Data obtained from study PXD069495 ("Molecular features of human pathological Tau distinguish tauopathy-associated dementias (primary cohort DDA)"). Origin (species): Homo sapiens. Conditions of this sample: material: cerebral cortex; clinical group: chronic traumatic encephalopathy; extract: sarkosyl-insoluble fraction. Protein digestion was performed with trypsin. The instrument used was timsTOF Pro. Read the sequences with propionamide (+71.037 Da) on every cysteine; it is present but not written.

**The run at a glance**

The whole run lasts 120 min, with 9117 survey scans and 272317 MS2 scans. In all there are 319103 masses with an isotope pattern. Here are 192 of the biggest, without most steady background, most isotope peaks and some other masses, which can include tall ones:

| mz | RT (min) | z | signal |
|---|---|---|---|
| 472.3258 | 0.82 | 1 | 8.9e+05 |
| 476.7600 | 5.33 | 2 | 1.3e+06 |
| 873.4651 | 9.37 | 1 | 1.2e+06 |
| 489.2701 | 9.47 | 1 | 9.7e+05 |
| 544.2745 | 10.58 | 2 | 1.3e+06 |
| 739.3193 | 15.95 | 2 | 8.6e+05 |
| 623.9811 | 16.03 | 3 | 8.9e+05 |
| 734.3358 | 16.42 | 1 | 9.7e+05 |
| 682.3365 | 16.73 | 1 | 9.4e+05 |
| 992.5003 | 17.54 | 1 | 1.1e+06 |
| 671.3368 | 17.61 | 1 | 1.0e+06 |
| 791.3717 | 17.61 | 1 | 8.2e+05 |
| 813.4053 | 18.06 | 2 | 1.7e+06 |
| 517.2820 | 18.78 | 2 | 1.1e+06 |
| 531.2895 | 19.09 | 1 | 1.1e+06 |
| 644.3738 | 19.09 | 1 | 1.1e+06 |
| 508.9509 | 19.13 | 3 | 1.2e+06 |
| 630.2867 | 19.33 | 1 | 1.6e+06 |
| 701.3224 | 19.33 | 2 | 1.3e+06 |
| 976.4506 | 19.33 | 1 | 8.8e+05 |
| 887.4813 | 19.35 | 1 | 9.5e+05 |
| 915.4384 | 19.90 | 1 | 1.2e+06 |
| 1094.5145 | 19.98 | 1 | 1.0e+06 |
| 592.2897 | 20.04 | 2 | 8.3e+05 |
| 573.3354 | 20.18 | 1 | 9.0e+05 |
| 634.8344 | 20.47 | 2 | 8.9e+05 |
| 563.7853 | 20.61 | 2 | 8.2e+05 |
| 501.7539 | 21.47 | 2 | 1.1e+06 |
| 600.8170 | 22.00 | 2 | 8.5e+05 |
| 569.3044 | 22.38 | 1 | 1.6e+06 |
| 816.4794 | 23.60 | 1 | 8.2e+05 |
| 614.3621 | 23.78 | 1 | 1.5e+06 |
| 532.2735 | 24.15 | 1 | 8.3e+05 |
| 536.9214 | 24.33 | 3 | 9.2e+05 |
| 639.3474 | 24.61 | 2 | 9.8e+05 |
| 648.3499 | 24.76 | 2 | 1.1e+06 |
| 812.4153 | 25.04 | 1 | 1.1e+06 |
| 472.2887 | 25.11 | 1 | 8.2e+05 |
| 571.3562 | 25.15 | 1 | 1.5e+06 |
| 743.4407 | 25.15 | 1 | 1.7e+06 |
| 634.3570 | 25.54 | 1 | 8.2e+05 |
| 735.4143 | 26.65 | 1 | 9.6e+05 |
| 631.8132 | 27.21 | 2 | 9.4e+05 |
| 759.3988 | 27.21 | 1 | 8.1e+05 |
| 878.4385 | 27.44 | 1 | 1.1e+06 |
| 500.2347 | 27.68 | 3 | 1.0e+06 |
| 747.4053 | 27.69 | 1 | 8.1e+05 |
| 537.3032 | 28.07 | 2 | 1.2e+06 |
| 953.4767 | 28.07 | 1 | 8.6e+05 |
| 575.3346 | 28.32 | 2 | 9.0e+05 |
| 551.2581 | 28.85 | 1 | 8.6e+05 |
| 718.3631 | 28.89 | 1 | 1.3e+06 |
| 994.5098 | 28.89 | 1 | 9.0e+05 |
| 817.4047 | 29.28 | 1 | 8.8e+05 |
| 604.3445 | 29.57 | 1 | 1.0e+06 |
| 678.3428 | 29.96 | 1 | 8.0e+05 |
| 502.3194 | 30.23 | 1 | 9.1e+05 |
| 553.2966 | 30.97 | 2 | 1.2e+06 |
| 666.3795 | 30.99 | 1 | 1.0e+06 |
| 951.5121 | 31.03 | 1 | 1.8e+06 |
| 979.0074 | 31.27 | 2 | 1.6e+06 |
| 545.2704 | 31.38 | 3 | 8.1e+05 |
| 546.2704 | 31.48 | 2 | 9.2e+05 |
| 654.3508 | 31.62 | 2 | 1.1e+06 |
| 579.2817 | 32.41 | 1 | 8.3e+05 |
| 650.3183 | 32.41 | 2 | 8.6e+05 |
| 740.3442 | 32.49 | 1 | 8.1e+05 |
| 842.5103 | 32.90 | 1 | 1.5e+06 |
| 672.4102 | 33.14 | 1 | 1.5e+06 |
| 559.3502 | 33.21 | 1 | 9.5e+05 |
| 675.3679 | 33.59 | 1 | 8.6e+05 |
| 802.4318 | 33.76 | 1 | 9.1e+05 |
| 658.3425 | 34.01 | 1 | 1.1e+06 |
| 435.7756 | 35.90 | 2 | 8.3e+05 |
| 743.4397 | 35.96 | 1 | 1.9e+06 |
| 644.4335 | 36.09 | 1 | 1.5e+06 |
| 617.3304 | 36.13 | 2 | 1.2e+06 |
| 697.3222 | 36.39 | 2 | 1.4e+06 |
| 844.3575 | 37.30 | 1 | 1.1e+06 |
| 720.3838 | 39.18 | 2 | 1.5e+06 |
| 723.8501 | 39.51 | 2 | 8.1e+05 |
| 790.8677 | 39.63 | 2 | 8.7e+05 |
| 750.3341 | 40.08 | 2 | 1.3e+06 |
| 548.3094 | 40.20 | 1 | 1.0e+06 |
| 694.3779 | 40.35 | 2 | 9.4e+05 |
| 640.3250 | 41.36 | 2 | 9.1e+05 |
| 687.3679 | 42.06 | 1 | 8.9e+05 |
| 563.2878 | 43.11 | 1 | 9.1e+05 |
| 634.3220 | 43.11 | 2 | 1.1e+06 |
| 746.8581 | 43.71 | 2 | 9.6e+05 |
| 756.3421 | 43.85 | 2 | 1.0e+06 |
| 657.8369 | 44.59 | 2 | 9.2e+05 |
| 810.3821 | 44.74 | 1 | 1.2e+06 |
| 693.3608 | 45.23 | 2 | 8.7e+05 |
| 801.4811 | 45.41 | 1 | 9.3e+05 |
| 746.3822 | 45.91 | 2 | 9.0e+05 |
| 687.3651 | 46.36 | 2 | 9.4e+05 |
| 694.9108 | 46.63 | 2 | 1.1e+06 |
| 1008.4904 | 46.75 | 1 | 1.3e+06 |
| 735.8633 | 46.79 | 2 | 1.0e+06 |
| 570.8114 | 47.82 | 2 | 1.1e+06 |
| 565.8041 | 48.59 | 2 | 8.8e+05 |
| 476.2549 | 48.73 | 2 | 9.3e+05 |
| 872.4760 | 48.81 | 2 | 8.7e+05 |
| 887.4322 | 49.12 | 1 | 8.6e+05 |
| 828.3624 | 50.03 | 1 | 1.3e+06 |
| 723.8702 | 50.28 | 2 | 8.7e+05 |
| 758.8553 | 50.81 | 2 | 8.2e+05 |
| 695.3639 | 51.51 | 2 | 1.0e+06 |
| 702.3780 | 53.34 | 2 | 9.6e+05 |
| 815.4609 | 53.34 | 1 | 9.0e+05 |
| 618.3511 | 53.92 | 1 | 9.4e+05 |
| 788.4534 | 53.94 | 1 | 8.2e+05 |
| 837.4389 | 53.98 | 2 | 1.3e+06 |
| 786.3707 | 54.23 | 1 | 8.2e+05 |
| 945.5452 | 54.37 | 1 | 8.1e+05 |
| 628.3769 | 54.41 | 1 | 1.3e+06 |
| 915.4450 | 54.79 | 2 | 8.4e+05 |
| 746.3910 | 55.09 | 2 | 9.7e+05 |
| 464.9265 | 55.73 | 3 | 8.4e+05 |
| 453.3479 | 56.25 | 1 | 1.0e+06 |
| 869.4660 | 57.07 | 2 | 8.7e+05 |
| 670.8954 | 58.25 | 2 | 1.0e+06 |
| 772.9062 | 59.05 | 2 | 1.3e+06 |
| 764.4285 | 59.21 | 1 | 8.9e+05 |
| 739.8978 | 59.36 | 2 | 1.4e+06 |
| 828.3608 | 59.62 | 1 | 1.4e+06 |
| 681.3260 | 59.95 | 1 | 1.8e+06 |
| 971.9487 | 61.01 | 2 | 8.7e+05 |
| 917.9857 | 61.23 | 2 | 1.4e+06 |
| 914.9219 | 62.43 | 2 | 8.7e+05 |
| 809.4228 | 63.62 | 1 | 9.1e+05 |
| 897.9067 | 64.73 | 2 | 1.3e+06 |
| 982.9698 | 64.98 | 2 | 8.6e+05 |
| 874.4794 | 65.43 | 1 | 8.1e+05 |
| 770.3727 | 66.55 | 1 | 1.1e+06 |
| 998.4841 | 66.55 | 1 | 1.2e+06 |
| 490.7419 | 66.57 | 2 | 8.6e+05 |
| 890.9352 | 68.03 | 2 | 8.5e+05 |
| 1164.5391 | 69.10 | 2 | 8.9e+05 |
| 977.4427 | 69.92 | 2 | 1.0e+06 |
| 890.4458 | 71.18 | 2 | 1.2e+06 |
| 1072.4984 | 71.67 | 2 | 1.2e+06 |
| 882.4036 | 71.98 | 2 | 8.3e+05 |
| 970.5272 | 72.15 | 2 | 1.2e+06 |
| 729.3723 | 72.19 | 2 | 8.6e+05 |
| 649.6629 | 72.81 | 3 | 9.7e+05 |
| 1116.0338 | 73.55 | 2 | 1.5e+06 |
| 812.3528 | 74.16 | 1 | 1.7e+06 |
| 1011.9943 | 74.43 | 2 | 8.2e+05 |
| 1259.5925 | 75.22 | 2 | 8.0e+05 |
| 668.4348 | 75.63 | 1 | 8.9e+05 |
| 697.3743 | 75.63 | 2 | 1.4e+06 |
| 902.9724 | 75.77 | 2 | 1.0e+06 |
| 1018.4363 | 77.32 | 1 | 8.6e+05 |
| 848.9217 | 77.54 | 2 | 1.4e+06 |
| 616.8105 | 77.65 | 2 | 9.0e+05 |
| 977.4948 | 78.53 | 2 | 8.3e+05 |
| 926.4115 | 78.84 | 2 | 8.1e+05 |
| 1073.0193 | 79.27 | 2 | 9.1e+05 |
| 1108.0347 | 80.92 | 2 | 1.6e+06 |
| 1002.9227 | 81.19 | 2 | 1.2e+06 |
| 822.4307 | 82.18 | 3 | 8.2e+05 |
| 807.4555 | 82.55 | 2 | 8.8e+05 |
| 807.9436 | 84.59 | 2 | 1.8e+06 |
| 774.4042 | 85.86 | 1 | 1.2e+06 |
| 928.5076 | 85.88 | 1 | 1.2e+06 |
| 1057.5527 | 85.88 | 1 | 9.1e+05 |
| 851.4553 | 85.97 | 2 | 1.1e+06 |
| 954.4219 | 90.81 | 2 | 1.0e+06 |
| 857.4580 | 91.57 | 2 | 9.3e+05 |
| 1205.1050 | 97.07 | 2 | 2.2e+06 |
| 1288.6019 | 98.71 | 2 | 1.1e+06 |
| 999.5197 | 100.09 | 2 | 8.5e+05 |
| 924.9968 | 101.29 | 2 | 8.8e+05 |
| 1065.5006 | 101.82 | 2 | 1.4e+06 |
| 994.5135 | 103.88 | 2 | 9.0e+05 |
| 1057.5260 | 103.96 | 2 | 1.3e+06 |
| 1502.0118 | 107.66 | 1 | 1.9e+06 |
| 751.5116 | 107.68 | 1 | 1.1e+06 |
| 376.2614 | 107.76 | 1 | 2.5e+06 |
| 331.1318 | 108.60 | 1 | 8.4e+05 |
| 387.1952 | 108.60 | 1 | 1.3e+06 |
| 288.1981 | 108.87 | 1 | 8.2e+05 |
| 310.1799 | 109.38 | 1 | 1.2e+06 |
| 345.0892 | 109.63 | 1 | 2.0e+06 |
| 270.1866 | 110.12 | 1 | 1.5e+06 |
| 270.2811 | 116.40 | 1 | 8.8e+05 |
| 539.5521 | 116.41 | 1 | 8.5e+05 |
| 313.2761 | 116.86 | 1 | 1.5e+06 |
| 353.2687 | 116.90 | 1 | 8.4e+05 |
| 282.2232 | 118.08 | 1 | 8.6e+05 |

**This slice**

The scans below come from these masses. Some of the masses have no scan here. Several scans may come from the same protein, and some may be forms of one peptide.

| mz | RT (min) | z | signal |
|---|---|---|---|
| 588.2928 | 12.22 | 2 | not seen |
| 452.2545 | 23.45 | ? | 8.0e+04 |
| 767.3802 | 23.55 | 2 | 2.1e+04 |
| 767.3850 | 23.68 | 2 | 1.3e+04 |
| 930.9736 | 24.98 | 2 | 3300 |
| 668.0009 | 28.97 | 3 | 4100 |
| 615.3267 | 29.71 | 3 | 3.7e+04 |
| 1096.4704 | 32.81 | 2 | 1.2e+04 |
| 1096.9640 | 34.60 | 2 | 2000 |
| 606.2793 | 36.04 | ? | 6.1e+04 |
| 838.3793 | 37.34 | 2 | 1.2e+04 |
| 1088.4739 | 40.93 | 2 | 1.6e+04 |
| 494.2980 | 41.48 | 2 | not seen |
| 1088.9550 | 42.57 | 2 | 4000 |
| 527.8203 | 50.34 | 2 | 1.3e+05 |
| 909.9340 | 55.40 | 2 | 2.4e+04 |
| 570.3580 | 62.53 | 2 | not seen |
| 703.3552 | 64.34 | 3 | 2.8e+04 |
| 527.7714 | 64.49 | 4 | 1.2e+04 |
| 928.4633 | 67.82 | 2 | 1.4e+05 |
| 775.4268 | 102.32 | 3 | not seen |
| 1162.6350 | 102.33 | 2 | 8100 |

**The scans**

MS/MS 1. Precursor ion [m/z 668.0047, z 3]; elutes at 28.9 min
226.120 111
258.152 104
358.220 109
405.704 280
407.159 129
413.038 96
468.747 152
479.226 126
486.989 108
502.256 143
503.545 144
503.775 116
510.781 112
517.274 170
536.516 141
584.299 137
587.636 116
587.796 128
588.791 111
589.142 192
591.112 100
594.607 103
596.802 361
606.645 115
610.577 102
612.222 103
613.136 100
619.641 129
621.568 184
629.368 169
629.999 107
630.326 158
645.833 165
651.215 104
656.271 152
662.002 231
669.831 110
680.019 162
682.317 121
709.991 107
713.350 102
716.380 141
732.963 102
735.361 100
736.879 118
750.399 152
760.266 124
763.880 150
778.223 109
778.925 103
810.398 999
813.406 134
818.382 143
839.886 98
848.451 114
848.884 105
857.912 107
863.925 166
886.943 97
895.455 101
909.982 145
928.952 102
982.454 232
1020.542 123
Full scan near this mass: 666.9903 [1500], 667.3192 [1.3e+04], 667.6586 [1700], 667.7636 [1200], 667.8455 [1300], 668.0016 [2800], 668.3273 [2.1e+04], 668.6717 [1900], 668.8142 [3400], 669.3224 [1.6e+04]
Match: DAGTLN(deam)HGSKPLPPNPEEK
P(correct): 60%
Lower-ranked matches: none
Peaks accounted for:
810.398 y7
596.802 b12^2+
405.704 y7^2+
982.454 b10
662.002 prec-H2O^3+
863.925 b17^2+
763.880 y14-H2O^2+
502.256 y4
587.796 b12-H2O^2+
1020.542 y9
510.781 y9^2+
713.350 y6

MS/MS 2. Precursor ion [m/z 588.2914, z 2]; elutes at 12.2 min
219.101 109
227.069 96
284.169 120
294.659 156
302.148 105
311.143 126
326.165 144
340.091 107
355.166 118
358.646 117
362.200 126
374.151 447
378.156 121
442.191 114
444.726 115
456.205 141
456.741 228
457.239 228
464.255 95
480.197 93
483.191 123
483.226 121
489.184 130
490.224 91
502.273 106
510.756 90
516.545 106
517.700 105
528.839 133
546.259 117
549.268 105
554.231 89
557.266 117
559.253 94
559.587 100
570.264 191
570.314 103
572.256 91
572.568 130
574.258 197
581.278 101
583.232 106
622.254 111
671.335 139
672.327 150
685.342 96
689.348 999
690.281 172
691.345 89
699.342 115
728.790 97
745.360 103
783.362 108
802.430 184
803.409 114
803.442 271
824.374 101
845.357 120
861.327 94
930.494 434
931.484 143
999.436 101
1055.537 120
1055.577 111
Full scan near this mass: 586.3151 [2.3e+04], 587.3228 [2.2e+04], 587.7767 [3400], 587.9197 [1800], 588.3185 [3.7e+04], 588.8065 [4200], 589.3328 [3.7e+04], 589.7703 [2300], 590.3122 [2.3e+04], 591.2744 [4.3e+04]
Match: CAQITPEQSK
P(correct): 98%
Lower-ranked matches: none
Peaks accounted for:
689.348 y6
374.151 b3
930.494 y8
456.741 y8-H2O^2+
457.239 y8-NH3^2+
570.264 b5-H2O
802.430 y7
672.327 y6-NH3
671.335 y6-H2O
362.200 y3
685.342 b6

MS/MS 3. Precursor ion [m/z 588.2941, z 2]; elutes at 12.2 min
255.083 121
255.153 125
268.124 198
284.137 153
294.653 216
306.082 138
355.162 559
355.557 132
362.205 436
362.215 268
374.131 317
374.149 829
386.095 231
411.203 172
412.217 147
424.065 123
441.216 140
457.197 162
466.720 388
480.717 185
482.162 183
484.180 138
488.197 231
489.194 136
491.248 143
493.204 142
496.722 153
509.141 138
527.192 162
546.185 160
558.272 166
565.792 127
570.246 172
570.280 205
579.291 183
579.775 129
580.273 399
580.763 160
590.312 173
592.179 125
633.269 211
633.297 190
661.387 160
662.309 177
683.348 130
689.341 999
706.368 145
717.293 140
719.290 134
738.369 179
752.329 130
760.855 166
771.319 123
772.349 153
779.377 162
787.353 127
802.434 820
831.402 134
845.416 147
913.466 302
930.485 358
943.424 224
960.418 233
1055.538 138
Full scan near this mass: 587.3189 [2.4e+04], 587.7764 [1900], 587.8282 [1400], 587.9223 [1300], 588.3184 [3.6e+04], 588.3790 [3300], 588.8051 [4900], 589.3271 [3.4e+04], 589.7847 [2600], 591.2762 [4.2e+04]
The same precursor as scan 2 and at about the same time. Shared peaks include that scan's b3, y3, y6, y7 and y8.
Match: CAQITPEQSK
P(correct): 99%
Lower-ranked matches: none
Peaks accounted for:
689.341 y6
374.149 b3
802.434 y7
355.162 internal PEQ
362.205 y3
930.485 y8
913.466 y8-NH3
294.653 y5^2+
570.280 b5-H2O
579.291 prec-H2O^2+
491.248 y4
579.775 prec-NH3^2+

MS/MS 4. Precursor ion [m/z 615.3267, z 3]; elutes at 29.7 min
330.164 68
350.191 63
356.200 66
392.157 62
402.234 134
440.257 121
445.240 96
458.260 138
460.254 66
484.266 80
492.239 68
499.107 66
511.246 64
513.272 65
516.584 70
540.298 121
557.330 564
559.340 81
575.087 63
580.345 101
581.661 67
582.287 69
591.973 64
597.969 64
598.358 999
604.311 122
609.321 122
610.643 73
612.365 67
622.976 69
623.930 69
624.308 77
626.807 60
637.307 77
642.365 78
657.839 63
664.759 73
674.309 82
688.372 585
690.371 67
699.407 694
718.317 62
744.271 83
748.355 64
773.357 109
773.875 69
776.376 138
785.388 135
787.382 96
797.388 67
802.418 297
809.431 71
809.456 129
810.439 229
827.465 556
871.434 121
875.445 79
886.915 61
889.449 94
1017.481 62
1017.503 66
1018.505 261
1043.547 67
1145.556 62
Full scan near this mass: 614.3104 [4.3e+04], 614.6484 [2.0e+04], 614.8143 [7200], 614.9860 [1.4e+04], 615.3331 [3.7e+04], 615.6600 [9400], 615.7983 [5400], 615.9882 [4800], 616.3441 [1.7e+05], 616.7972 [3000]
Match: KTEVVMNSQQTPVGTPK
P(correct): 99%
Lower-ranked matches: none
Peaks accounted for:
598.358 y6
699.407 y7
688.372 b6
557.330 b5
827.465 y8
802.418 b7
810.439 y8-NH3
458.260 b4
785.388 b7-NH3
402.234 y4
809.456 y8-H2O
609.321 prec-H2O^3+
440.257 b4-H2O
540.298 b5-NH3
871.434 b8-H2O
580.345 y6-H2O
889.449 b8
330.164 internal TEV
1017.503 b9
513.272 y10-NH3^2+
1145.556 b10

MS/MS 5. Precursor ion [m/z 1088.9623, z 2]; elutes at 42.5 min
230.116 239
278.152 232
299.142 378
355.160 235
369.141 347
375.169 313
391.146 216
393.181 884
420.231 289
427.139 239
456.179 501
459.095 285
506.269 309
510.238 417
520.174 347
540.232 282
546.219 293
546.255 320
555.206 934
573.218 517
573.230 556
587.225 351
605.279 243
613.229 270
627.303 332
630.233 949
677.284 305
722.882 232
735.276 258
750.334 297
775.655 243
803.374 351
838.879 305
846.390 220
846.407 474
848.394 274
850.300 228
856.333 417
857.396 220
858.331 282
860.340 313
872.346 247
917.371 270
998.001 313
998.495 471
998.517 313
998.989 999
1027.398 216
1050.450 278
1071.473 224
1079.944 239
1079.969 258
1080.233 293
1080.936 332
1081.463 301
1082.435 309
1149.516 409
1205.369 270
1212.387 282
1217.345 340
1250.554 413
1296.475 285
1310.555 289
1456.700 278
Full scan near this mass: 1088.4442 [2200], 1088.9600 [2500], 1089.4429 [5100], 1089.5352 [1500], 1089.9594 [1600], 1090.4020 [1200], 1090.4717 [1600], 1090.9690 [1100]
Match: EEN(deam)QAGPEATTSDPQDLDMK
P(correct): 70%
Lower-ranked matches: EENQ(deam)AGPEATTSDPQDLDMK (15%)
The peaks do not settle the modification site.
Peaks accounted for under the best match:
630.233 b6
555.206 b5-H2O
393.181 y3
573.218 b5
846.407 y7
856.333 b8
1250.554 y11
1149.516 y10
375.169 y3-H2O
506.269 y4
1079.969 prec-H2O^2+
355.160 internal AGPE
278.152 y2

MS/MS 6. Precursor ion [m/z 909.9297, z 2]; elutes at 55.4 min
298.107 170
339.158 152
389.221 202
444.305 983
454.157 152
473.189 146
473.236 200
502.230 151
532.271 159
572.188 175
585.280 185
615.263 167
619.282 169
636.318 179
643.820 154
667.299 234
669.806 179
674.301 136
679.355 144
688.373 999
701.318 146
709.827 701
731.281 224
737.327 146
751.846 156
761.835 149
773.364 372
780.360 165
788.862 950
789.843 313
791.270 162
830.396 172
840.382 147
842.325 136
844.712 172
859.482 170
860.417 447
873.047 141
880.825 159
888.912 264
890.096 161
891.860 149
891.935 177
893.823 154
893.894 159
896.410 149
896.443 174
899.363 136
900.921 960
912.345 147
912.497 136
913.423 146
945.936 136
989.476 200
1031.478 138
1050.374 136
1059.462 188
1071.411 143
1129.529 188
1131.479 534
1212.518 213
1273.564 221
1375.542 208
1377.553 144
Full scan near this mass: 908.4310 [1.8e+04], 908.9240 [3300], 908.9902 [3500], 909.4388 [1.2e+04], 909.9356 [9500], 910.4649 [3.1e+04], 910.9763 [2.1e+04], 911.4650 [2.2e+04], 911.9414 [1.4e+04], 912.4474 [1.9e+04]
Match: LEGTPSSASEGDEDLRR
P(correct): 85%
Lower-ranked matches: none
Peaks accounted for:
688.373 y5
444.305 y3
900.921 prec-H2O^2+
788.862 y15^2+
709.827 y13^2+
1131.479 b12
860.417 y7
1375.542 b14
989.476 y8
1059.462 y9-NH3
1129.529 y10-H2O
585.280 b6
830.396 b9
780.360 y15-NH3^2+
751.846 y14-NH3^2+
473.189 internal DEDL
701.318 y13-NH3^2+

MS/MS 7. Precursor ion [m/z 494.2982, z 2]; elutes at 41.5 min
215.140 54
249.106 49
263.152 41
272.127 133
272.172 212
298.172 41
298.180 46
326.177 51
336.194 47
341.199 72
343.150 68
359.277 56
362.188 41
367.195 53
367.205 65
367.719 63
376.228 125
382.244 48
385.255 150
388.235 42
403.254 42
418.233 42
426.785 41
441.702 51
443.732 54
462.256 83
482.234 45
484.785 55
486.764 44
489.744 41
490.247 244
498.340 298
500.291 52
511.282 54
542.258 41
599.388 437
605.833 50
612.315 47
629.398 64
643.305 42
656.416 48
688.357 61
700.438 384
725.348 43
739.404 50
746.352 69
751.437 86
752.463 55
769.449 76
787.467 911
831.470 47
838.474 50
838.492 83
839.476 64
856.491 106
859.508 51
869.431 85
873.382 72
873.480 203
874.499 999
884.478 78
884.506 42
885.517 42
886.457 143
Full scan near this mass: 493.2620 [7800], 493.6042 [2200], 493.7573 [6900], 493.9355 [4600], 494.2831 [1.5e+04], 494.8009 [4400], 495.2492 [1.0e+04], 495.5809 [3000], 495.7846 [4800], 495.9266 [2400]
Match: LSSTTLLPR
P(correct): 99%
Lower-ranked matches: none
Peaks accounted for:
874.499 y8
787.467 y7
599.388 y5
700.438 y6
498.340 y4
490.247 b5
272.172 y2
385.255 y3
856.491 y8-H2O
462.256 a5
215.140 internal TL

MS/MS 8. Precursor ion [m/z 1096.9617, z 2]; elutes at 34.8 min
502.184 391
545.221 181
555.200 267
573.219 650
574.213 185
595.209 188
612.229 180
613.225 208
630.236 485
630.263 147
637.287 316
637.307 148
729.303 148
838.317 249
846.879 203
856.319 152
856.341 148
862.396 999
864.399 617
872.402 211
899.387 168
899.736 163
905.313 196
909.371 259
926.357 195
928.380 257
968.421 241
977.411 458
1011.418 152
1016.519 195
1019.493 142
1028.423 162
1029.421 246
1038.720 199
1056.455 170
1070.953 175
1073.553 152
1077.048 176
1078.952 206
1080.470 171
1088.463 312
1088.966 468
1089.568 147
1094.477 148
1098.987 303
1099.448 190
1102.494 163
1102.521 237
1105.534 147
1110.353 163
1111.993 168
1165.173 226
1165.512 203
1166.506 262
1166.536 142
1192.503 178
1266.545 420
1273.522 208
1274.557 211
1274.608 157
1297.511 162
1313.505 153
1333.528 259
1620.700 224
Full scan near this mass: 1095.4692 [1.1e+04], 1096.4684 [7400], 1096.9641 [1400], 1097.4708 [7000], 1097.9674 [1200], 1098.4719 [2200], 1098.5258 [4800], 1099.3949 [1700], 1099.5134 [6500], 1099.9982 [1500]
Match: EEN(deam)QAGPEATTSDPQDLDM(ox)K
P(correct): 75%
Lower-ranked matches: EENQ(deam)AGPEATTSDPQDLDM(ox)K (15%)
The peaks do not settle the modification site.
Peaks accounted for under the best match:
862.396 y7
573.219 b5
630.236 b6
1088.966 prec-NH3^2+ iso1
977.411 y8
1266.545 y11
502.184 b4
637.287 y5
1088.463 prec-NH3^2+
555.200 b5-H2O
1166.506 y10 iso1
909.371 b9-H2O
838.317 b8-H2O
1620.700 y15
1165.512 y10
545.221 a5
612.229 b6-H2O
1028.423 b10
1313.505 b13-H2O
856.341 b8

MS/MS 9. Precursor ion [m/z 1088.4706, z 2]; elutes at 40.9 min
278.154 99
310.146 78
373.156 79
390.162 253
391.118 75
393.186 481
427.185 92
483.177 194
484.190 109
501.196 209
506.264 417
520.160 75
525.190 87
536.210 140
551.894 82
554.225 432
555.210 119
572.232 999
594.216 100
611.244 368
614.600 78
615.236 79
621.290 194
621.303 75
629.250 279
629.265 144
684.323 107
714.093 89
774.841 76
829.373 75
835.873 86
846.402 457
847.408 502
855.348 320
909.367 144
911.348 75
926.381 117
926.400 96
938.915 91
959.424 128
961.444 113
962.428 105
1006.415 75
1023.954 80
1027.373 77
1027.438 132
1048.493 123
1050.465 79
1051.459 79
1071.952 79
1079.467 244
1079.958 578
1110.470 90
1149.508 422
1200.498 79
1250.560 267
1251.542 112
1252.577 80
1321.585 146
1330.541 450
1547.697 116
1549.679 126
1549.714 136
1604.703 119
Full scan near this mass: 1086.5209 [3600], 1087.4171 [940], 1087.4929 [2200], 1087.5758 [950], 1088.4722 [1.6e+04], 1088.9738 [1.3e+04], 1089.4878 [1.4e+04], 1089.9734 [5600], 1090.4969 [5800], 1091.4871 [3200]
Match: EENQAGPEATTSDPQDLDMK
P(correct): 99%
Lower-ranked matches: none
Peaks accounted for:
572.232 b5
1079.958 prec-NH3^2+
393.186 y3
846.402 y7
1330.541 b13
554.225 b5-H2O
1149.508 y10
506.264 y4
611.244 b6-H2O
855.348 b8
629.250 b6
1250.560 y11
1079.467 prec-H2O^2+
501.196 b4
483.177 b4-H2O
621.290 y5
1321.585 y12
909.367 b9-NH3
1027.438 b10
959.424 y18^2+
555.210 b5-NH3
1604.703 y15
926.381 b9
1547.697 y14
961.444 y8
278.154 y2
1110.470 b11-H2O
1023.954 y19^2+
829.373 y7-NH3

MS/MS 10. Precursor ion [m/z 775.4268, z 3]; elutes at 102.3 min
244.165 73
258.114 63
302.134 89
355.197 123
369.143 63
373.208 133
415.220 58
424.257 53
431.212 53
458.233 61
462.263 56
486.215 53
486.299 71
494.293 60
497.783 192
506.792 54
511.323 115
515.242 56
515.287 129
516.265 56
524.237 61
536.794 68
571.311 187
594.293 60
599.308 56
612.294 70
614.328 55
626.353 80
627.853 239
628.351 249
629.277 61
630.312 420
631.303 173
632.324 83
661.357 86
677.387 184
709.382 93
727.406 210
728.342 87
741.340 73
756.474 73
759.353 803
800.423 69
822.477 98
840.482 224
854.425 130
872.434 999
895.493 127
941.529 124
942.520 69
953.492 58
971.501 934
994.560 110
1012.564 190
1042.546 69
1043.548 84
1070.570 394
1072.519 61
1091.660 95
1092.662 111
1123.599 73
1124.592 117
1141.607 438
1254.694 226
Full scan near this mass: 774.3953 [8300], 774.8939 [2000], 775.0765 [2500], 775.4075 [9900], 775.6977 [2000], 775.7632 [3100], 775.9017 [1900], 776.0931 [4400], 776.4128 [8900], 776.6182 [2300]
Match: VLGLQDTITAELVVIEDAAEPK
P(correct): 99%
Lower-ranked matches: none
Peaks accounted for:
872.434 y8
971.501 y9
759.353 y7
1141.607 b11
630.312 y6
1070.570 y10
1254.694 b12
840.482 b8
727.406 b7
1012.564 b10
373.208 y3
854.425 y8-H2O
515.287 y5
941.529 b9
355.197 y3-H2O
1124.592 b11-NH3
511.323 b5
994.560 b10-H2O
822.477 b8-H2O
709.382 b7-H2O
302.134 internal TAE
626.353 b6
1123.599 b11-H2O
244.165 y2
741.340 y7-H2O
612.294 y6-H2O
494.293 b5-NH3
415.220 internal ITAE
953.492 y9-H2O
431.212 internal DTIT

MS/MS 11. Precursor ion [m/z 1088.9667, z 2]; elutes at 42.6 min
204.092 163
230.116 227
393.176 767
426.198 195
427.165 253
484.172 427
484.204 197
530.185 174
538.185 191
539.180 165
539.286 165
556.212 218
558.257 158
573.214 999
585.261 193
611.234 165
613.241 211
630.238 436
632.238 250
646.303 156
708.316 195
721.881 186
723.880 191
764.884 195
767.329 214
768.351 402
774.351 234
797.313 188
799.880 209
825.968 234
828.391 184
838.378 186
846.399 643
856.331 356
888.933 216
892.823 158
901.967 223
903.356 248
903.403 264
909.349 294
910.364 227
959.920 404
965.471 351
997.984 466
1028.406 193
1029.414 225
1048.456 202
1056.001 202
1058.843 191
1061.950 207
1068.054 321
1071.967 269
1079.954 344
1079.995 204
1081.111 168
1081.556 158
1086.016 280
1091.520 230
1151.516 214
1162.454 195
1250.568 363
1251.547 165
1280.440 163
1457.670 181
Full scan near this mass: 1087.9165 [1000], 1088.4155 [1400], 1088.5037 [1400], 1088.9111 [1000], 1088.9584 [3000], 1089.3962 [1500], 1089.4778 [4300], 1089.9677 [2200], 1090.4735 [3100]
Relative to scan 9, the neutral mass is about 0.99 Da heavier. Shared peaks include scan 9's y3, y7 and y11. Shifted by that mass, divided by the ion's charge: scan 9's b5 to 573.214, b6 to 630.238, b8 to 856.331, y18^2+ to 959.920.
Match: EEN(deam)QAGPEATTSDPQDLDMK
P(correct): 80%
Lower-ranked matches: EENQ(deam)AGPEATTSDPQDLDMK (15%)
The peaks do not settle the modification site.
Peaks accounted for under the best match:
573.214 b5
393.176 y3
846.399 y7
630.238 b6
484.172 b4-H2O
959.920 y18^2+
1250.568 y11
856.331 b8
1079.954 prec-H2O^2+
909.349 b9-H2O
774.351 y14^2+
1029.414 b10 iso1
1048.456 y9
1028.406 b10
838.378 y16^2+
828.391 y7-H2O

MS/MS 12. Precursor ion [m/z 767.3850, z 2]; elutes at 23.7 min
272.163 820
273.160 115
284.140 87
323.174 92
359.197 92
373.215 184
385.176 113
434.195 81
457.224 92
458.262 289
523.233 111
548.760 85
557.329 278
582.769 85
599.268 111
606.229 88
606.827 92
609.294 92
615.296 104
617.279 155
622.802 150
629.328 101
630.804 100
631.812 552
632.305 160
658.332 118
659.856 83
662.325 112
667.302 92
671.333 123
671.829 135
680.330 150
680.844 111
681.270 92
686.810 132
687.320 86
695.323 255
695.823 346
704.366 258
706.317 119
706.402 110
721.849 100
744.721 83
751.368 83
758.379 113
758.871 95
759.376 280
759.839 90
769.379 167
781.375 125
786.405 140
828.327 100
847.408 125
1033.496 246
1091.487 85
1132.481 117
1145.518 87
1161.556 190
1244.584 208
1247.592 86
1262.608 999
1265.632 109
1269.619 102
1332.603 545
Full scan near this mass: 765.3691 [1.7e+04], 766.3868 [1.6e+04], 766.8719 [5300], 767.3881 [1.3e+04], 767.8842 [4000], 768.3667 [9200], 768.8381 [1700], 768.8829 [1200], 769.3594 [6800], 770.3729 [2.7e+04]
Match: KTEVVM(ox)NSQQTPVG
P(correct): 99%
Lower-ranked matches: none
Peaks accounted for:
1262.608 b11
272.163 y3
631.812 b11^2+
458.262 b4
557.329 b5
704.366 b6
1033.496 b9
1244.584 b11-H2O
1161.556 b10
373.215 y4
622.802 b11-H2O^2+
680.330 b12^2+
671.829 b12-NH3^2+
671.333 b12-H2O^2+
758.379 prec-H2O^2+
629.328 y6
758.871 prec-NH3^2+
359.197 b3

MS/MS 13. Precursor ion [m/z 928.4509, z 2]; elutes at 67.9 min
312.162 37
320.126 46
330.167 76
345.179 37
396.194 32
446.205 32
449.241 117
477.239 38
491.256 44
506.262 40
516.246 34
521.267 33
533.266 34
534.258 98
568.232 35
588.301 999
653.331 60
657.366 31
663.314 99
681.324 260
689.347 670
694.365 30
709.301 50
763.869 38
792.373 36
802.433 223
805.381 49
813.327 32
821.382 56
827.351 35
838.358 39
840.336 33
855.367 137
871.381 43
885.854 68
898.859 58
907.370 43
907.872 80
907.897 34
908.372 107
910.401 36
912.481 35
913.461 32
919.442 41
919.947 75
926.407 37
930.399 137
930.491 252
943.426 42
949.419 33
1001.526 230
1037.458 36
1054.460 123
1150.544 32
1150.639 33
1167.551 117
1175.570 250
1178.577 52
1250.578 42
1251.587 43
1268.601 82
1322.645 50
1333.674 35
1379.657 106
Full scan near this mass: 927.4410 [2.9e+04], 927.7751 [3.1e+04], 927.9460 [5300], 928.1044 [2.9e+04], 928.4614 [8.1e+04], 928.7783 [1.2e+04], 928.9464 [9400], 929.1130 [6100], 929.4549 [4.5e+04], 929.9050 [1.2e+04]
Against scan 3, the neutral mass is about 680.31 Da heavier. Recurring here: scan 3's y6, y7 and y8. Moved by the same mass: that scan's b3 to 1054.460 (b9 here).
Match: LTDFGFCAQITPEQSK
P(correct): 99%
Lower-ranked matches: none
Peaks accounted for:
588.301 y5
689.347 y6
681.324 b6
930.491 y8
1175.570 y10
1001.526 y9
802.433 y7
855.367 b7
1054.460 b9
449.241 a4
1167.551 b10
1379.657 y12
663.314 b6-H2O
534.258 b5
1268.601 b11
330.167 b3
919.947 prec-NH3^2+
653.331 a6
821.382 y14^2+
1322.645 y11
320.126 internal DFG
1251.587 b11-NH3
1250.578 b11-H2O
919.442 prec-H2O^2+
506.262 a5
763.869 y13^2+
477.239 b4
345.179 y3-NH3
926.407 b8
912.481 y8-H2O
516.246 b5-H2O
913.461 y8-NH3

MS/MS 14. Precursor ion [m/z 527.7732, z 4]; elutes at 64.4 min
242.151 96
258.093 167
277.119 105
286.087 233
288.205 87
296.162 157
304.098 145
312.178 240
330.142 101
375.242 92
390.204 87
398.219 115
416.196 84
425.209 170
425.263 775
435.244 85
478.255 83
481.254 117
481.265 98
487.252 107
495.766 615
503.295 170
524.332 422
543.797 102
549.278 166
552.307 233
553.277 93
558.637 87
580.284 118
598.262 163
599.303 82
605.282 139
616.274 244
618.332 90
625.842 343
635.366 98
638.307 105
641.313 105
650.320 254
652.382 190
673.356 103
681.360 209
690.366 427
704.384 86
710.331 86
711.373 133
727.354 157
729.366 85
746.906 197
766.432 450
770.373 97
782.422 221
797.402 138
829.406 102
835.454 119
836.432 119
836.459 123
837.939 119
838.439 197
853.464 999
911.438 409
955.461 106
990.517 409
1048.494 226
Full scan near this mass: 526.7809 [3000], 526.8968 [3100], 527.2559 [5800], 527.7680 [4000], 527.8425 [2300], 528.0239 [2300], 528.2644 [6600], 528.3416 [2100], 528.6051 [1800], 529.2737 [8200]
Match: ECLQALEFLHSNQVIHR
P(correct): 99%
Lower-ranked matches: none
Peaks accounted for:
853.464 y7
425.263 y3
495.766 y8^2+
766.432 y6
690.366 y11^2+
524.332 y4
990.517 y8
625.842 y10^2+
616.274 b5
312.178 y2
552.307 y9^2+
286.087 b2-H2O
782.422 y13^2+
681.360 y11-H2O^2+
838.439 y14-NH3^2+ iso1
746.906 y12^2+
652.382 y5
598.262 b5-H2O
304.098 b2
836.459 y7-H2O iso1
836.432 y7-NH3
835.454 y7-H2O
837.939 y14-NH3^2+
398.219 internal FLH
487.252 y8-NH3^2+
277.119 internal EF
543.797 y9-NH3^2+
330.142 internal SNQ
635.366 y5-NH3
242.151 internal LQ
390.204 internal LEF
729.366 b6
416.196 internal CLQ

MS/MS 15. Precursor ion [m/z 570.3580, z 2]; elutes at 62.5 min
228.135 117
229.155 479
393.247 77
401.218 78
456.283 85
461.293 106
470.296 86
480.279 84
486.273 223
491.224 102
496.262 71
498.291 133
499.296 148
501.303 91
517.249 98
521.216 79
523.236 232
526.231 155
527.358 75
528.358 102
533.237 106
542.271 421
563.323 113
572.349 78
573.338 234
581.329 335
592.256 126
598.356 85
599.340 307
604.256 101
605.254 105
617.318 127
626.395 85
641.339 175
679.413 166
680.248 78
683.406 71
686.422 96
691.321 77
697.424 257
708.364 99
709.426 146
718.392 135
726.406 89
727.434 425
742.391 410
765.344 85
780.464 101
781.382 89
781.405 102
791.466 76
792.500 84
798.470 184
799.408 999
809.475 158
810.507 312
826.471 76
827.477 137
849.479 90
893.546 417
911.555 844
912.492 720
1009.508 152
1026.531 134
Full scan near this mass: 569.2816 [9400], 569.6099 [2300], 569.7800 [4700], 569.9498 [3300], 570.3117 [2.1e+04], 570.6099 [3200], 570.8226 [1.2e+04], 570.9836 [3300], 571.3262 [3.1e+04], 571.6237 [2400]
Match: IAKPLSSLTPL
P(correct): 50%
Lower-ranked matches: LAKPLSSLTPL (25%)
Mass alone cannot separate the I and L versions.
Peaks accounted for under the best match:
911.555 b9
229.155 y2
893.546 b9-H2O
810.507 b8
599.340 y6-H2O
697.424 b7
679.413 b7-H2O
809.475 y8-H2O
827.477 y8
498.291 internal PLSSL
456.283 b9^2+
792.500 b8-H2O
393.247 b4-NH3

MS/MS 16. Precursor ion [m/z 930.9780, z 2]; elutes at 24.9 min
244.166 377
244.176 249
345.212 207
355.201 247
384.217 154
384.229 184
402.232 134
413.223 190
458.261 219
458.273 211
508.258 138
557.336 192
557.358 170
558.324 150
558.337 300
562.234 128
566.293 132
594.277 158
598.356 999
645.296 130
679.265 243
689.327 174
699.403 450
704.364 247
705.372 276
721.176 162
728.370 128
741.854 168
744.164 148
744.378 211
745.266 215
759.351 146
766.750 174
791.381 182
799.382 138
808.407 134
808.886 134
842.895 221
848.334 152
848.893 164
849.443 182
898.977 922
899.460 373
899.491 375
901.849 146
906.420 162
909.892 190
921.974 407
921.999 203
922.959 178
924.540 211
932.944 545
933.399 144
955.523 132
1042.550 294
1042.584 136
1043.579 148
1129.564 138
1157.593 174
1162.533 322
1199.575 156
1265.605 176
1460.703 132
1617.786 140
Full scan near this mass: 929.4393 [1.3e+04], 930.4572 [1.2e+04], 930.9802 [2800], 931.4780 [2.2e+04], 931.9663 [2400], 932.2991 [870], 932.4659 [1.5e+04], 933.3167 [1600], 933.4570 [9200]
Against scan 4, this peptide measures about 16.98 Da heavier. The peaks in common include that scan's b4, b5, y4, y6 and y7. Shifted by that mass: scan 4's b8 to 906.420, b10 to 1162.533.
Match: KTEVVM(ox)N(deam)SQQTPVGTPK
P(correct): 98%
Lower-ranked matches: none
Peaks accounted for:
598.356 y6
898.977 prec-CH4SO^2+
699.403 y7
921.974 prec-H2O^2+
244.166 y2
1162.533 b10
1042.550 y10
704.364 b6
458.261 b4
345.212 y3
557.336 b5
384.229 y4-H2O
1157.593 y11
906.420 b8
1617.786 b15
402.232 y4
955.523 y9

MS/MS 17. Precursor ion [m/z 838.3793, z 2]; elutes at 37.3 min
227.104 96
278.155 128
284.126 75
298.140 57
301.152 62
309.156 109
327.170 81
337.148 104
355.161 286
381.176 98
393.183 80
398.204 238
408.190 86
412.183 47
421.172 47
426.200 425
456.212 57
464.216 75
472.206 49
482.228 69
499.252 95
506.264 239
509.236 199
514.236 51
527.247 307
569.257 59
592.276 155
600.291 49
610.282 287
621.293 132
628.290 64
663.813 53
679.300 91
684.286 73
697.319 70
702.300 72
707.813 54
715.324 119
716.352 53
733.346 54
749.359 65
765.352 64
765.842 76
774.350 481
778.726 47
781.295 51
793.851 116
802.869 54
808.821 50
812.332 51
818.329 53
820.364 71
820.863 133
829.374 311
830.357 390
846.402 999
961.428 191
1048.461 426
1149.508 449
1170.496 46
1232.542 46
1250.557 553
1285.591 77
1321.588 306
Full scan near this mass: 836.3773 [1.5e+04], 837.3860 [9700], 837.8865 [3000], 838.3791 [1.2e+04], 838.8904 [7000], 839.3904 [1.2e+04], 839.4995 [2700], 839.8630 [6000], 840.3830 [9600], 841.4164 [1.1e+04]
Compared with scan 9, this peptide measures about 500.18 Da lighter. Recurring here: that scan's y3, y4, y5, y7, y8, y10, y11 and y12. Shifted by that mass: that scan's b8 to 355.161 (b4 here), b9 to 426.200 (b5 here), b10 to 527.247 (b6 here), b13 to 830.357 (b9 here).
Match: AGPEATTSDPQDLDMK
P(correct): 99%
Lower-ranked matches: none
Peaks accounted for:
846.402 y7
1250.557 y11
774.350 y14^2+
1149.508 y10
1048.461 y9
426.200 b5
830.357 b9
829.374 prec-H2O^2+
527.247 b6
1321.588 y12
610.282 b7-H2O
355.161 b4
506.264 y4
398.204 a5
509.236 b6-H2O
961.428 y8
621.293 y5
278.155 y2
715.324 b8
793.851 y15-H2O^2+
337.148 b4-H2O
227.104 internal PE
499.252 a6
408.190 b5-H2O
393.183 y3
765.842 y14-NH3^2+
284.126 internal GPE
697.319 b8-H2O
749.359 y6
628.290 b7
765.352 y14-H2O^2+
569.257 internal PQDLD
298.140 internal PEA
802.869 y15^2+
812.332 b9-H2O
472.206 y8-H2O^2+
1232.542 y11-H2O
1170.496 b12

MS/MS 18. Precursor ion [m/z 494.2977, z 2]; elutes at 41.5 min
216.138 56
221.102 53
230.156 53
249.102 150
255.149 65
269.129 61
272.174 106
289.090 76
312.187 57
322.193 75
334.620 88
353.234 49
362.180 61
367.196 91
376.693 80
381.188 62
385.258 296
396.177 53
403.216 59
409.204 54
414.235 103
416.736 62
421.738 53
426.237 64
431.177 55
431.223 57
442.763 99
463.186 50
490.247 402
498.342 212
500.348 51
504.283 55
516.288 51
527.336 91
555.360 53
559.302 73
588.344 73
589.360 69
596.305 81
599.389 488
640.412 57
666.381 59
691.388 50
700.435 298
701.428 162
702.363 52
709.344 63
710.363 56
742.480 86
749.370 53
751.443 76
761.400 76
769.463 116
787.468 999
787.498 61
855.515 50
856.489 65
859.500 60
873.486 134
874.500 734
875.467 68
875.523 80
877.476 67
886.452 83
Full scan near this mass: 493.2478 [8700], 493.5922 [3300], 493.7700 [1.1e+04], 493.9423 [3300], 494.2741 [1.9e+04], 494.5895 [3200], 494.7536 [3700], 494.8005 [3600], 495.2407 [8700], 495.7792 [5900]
The same precursor as scan 7 and at about the same time. The peaks in common include scan 7's b5, y2, y3, y4, y5, y6, y7 and y8.
Match: LSSTTLLPR
P(correct): 99%
Lower-ranked matches: none
Peaks accounted for:
787.468 y7
874.500 y8
599.389 y5
490.247 b5
700.435 y6
385.258 y3
498.342 y4
769.463 y7-H2O
272.174 y2
255.149 y2-NH3
856.489 y8-H2O
403.216 internal STTL

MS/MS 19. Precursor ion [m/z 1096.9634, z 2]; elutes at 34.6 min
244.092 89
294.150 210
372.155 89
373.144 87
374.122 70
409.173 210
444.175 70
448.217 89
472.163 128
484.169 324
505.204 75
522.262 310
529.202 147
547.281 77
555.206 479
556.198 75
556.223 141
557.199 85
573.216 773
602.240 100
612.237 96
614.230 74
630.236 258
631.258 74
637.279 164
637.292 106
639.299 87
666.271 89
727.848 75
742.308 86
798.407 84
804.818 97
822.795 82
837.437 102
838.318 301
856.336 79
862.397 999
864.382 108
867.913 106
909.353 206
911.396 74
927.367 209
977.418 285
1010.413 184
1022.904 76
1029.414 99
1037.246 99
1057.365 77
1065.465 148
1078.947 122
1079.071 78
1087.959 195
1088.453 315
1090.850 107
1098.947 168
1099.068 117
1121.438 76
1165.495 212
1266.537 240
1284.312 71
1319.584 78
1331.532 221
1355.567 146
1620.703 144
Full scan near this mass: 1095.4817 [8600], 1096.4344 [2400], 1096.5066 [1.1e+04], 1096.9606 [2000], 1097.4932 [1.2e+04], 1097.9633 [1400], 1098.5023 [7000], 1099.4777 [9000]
Match: EEN(deam)QAGPEATTSDPQDLDM(ox)K
P(correct): 95%
Lower-ranked matches: none
Peaks accounted for:
862.397 y7
573.216 b5
555.206 b5-H2O
484.169 b4-H2O
1088.453 prec-NH3^2+
522.262 y4
838.318 b8-H2O
977.418 y8
630.236 b6
1266.537 y11
1331.532 b13
1165.495 y10
409.173 y3
294.150 y2
927.367 b9
909.353 b9-H2O
1087.959 prec-H2O^2+
1010.413 b10-H2O
1620.703 y15
637.292 y5
602.240 a6
612.237 b6-H2O
244.092 internal N(deam)Q
856.336 b8
1319.584 y12-H2O
556.198 b5-NH3
444.175 internal EN(deam)QA
374.122 b3

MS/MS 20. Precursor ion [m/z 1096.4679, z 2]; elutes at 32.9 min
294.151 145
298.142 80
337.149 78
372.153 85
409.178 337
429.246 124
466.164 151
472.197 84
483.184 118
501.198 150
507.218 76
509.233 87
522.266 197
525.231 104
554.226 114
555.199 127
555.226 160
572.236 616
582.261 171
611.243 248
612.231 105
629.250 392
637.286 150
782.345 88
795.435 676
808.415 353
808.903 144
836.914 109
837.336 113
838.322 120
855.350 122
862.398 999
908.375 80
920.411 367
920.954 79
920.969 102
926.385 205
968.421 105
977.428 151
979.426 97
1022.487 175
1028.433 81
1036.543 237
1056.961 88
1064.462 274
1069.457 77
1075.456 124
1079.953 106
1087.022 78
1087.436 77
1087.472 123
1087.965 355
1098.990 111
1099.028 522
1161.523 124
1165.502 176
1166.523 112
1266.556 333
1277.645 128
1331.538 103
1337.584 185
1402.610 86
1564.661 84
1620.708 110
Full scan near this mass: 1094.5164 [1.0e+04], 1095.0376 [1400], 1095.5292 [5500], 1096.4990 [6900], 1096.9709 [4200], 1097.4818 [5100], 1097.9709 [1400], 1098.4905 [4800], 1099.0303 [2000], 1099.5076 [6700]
Against scan 19, this peptide measures about 0.99 Da lighter. The peaks in common include that scan's y3, y4, y5, y7, y8, y10, y11 and y15. Shifted by that mass: that scan's b5 to 572.236, b6 to 629.250, b8 to 855.350, b9 to 926.385.
Match: EENQAGPEATTSDPQDLDM(ox)K
P(correct): 99%
Lower-ranked matches: none
Peaks accounted for:
862.398 y7
572.236 b5
629.250 b6
1087.965 prec-NH3^2+
409.178 y3
1266.556 y11
1064.462 y9
611.243 b6-H2O
926.385 b9
522.266 y4
1337.584 y12
1165.502 y10
977.428 y8
501.198 b4
637.286 y5
294.151 y2
555.199 b5-NH3
1087.472 prec-H2O^2+
855.350 b8
838.322 b8-NH3
483.184 b4-H2O
554.226 b5-H2O
837.336 b8-H2O
1620.708 y15
612.231 b6-NH3
782.345 y14^2+
372.153 internal ENQ
298.142 internal PEA
908.375 b9-H2O

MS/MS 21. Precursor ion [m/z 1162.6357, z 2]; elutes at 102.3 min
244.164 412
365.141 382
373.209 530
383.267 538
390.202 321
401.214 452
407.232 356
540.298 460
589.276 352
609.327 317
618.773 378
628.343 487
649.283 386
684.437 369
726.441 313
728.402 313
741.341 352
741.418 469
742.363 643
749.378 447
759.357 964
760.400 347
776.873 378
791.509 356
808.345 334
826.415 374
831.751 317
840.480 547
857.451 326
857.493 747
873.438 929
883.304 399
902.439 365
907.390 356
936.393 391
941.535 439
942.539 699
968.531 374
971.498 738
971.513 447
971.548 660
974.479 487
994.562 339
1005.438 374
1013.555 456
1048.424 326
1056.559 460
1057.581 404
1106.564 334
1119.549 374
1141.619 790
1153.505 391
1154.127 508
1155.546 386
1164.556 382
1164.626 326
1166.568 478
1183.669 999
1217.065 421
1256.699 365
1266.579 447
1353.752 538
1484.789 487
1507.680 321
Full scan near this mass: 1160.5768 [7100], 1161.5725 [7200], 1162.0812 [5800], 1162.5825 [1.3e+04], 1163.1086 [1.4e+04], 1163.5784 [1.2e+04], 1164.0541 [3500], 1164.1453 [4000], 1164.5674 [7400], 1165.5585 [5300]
Same neutral mass as scan 10, in a different charge state and at about the same time. Recurring here: that scan's b8, b9, b11, y2, y3, y7 and y9.
Match: VLGLQDTITAELVVIEDAAEPK
P(correct): 90%
Lower-ranked matches: none
Peaks accounted for:
1183.669 y11
759.357 y7
1141.619 b11
971.498 y9
840.480 b8
383.267 b4
1353.752 b13
373.209 y3
1154.127 prec-NH3^2+
1484.789 y14
1056.559 y20^2+
941.535 b9
244.164 y2
741.341 y7-H2O
994.562 b10-H2O
609.327 b6-NH3

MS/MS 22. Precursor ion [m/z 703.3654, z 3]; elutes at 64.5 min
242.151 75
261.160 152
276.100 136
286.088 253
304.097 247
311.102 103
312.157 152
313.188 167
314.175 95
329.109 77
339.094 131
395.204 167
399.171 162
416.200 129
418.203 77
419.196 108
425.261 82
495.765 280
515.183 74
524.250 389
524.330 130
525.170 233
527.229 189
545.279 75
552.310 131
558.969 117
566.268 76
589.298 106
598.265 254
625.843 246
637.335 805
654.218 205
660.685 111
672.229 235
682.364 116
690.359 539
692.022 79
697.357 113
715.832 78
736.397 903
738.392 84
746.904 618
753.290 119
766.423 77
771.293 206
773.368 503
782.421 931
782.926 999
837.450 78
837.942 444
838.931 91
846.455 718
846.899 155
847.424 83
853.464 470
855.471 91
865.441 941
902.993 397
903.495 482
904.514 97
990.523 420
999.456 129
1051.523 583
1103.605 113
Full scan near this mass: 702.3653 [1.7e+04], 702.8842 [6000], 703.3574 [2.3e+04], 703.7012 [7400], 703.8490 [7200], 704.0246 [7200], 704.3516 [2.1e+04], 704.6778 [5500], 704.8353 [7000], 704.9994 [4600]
The same neutral mass as scan 14, in a different charge state and at about the same time. The peaks in common include scan 14's y7, y8, y8^2+, y9^2+, y10^2+, y11^2+, y12^2+ and y13^2+.
Match: ECLQALEFLHSNQVIHR
P(correct): 99%
Lower-ranked matches: none
Peaks accounted for:
782.926 y13^2+ iso1
782.421 y13^2+
846.455 y14^2+
746.904 y12^2+
690.359 y11^2+
903.495 y15^2+ iso1
853.464 y7
837.942 y14-NH3^2+
990.523 y8
902.993 y15^2+
495.765 y8^2+
598.265 b5-H2O
286.088 b2-H2O
304.097 b2
625.843 y10^2+
527.229 b4-H2O
313.188 internal LQA
399.171 b3-H2O
261.160 internal FL
276.100 a2
552.310 y9^2+
524.330 y4
697.357 prec-H2O^3+
1103.605 y9
738.392 y12-NH3^2+
425.261 y3
837.450 y14-H2O^2+
766.423 y6
242.151 internal LQ

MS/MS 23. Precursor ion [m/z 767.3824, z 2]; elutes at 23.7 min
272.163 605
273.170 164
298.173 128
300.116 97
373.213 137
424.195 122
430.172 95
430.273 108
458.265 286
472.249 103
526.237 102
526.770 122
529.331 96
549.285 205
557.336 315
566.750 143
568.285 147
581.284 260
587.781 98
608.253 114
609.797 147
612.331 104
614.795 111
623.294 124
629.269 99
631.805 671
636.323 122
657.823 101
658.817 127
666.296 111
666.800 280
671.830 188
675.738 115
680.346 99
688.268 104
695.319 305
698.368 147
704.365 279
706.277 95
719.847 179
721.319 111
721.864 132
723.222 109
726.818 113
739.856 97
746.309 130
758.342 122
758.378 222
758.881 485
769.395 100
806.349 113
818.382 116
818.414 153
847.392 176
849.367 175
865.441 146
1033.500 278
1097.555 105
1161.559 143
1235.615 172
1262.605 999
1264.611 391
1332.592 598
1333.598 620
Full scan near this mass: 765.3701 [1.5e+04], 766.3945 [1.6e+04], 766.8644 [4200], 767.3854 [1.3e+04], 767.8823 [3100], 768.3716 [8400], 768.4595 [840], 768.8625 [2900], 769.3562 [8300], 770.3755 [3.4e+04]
The same precursor as scan 12 and at about the same time. Shared peaks include scan 12's b6, b9, b10, b11, b11^2+, b12^2+, y3 and y4.
Match: KTEVVM(ox)NSQQTPVG
P(correct): 99%
Lower-ranked matches: none
Peaks accounted for:
1262.605 b11
631.805 b11^2+
272.163 y3
758.881 prec-NH3^2+
557.336 b5
458.265 b4
704.365 b6
1033.500 b9
581.284 b10^2+
758.378 prec-H2O^2+
671.830 b12-NH3^2+
818.414 b7
1161.559 b10
373.213 y4
623.294 b11-NH3^2+
680.346 b12^2+

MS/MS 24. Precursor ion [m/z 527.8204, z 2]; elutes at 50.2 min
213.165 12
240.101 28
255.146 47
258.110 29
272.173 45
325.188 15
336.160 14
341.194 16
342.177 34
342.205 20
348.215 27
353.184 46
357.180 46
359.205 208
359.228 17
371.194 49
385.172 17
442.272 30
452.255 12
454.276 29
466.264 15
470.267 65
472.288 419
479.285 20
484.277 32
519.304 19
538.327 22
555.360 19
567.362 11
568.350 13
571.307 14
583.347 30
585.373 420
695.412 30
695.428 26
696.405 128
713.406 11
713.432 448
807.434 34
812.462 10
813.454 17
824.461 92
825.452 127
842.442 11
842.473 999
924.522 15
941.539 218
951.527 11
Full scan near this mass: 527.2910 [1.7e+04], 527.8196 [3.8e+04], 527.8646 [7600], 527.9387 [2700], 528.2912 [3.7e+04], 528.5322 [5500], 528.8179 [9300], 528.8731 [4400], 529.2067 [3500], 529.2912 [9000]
Match: LVEQLLSPR
P(correct): 99%
Lower-ranked matches: none
Peaks accounted for:
842.473 y7
713.432 y6
585.373 y5
472.288 y4
941.539 y8
359.205 y3
696.405 y6-NH3
825.452 y7-NH3
824.461 y7-H2O
470.267 b4
371.194 internal EQL
255.146 y2-NH3
353.184 internal EQL-H2O
357.180 internal VEQ
272.173 y2
342.177 y3-NH3
484.277 internal EQLL
583.347 b5
695.412 y6-H2O
454.276 y4-H2O
258.110 internal EQ
348.215 y6-H2O^2+
342.205 b3
519.304 prec-NH3^2+
341.194 y3-H2O
924.522 y8-NH3
568.350 y5-NH3
452.255 b4-H2O
567.362 y5-H2O

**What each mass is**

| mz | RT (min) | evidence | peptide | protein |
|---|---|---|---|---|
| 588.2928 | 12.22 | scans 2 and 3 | CAQITPEQSK | PAK1 (or a close relative) |
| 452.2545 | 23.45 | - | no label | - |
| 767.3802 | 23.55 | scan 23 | KTEVVM(ox)NSQQTPVG | PALM |
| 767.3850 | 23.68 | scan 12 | KTEVVM(ox)NSQQTPVG | PALM |
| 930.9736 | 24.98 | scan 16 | KTEVVM(ox)N(deam)SQQTPVGTPK | PALM |
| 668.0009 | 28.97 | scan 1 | DAGTLN(deam)HGSKPLPPNPEEK (uncertain) | PAK1, if the peptide is right |
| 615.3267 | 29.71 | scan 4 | KTEVVMNSQQTPVGTPK | PALM |
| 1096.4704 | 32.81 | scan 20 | EENQAGPEATTSDPQDLDM(ox)K | PALM |
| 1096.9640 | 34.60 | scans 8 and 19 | EEN(deam)QAGPEATTSDPQDLDM(ox)K | PALM |
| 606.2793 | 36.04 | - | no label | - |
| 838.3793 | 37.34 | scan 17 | AGPEATTSDPQDLDMK | PALM |
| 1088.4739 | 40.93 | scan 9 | EENQAGPEATTSDPQDLDMK | PALM |
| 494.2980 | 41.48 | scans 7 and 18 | LSSTTLLPR | PALM |
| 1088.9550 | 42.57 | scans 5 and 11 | EEN(deam)QAGPEATTSDPQDLDMK (site uncertain) | PALM |
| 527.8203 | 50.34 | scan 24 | LVEQLLSPR | SEPTIN5 |
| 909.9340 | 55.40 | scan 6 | LEGTPSSASEGDEDLRR | PALM |
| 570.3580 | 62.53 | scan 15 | IAKPLSSLTPL (uncertain) | PAK1 (or a close relative), if the peptide is right |
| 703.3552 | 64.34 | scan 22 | ECLQALEFLHSNQVIHR | PAK1 |
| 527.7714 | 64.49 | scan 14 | ECLQALEFLHSNQVIHR | PAK1 |
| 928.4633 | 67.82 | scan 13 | LTDFGFCAQITPEQSK | PAK1 (or a close relative) |
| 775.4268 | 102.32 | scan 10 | VLGLQDTITAELVVIEDAAEPK | PALM |
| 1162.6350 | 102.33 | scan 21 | VLGLQDTITAELVVIEDAAEPK | PALM |

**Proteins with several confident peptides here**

- Scans 2, 3, 13, 14 and 22: 3 peptides of Serine/threonine-protein kinase PAK 1 (PAK1, Q13153). These scans cover residues 372-388 and 405-420 of its 545 residues. 2 of the peptides could also come from a close relative. Scans 1 and 15 may belong here too.
- Scans 4, 5, 6, 7, 8, 9, 10, 11, 12, 16, 17, 18, 19, 20, 21 and 23: 7 peptides of Paralemmin-1 (PALM, O75781). These scans cover residues 56-72, 131-147, 188-196, 317-338 and 358-377 of its 387 residues.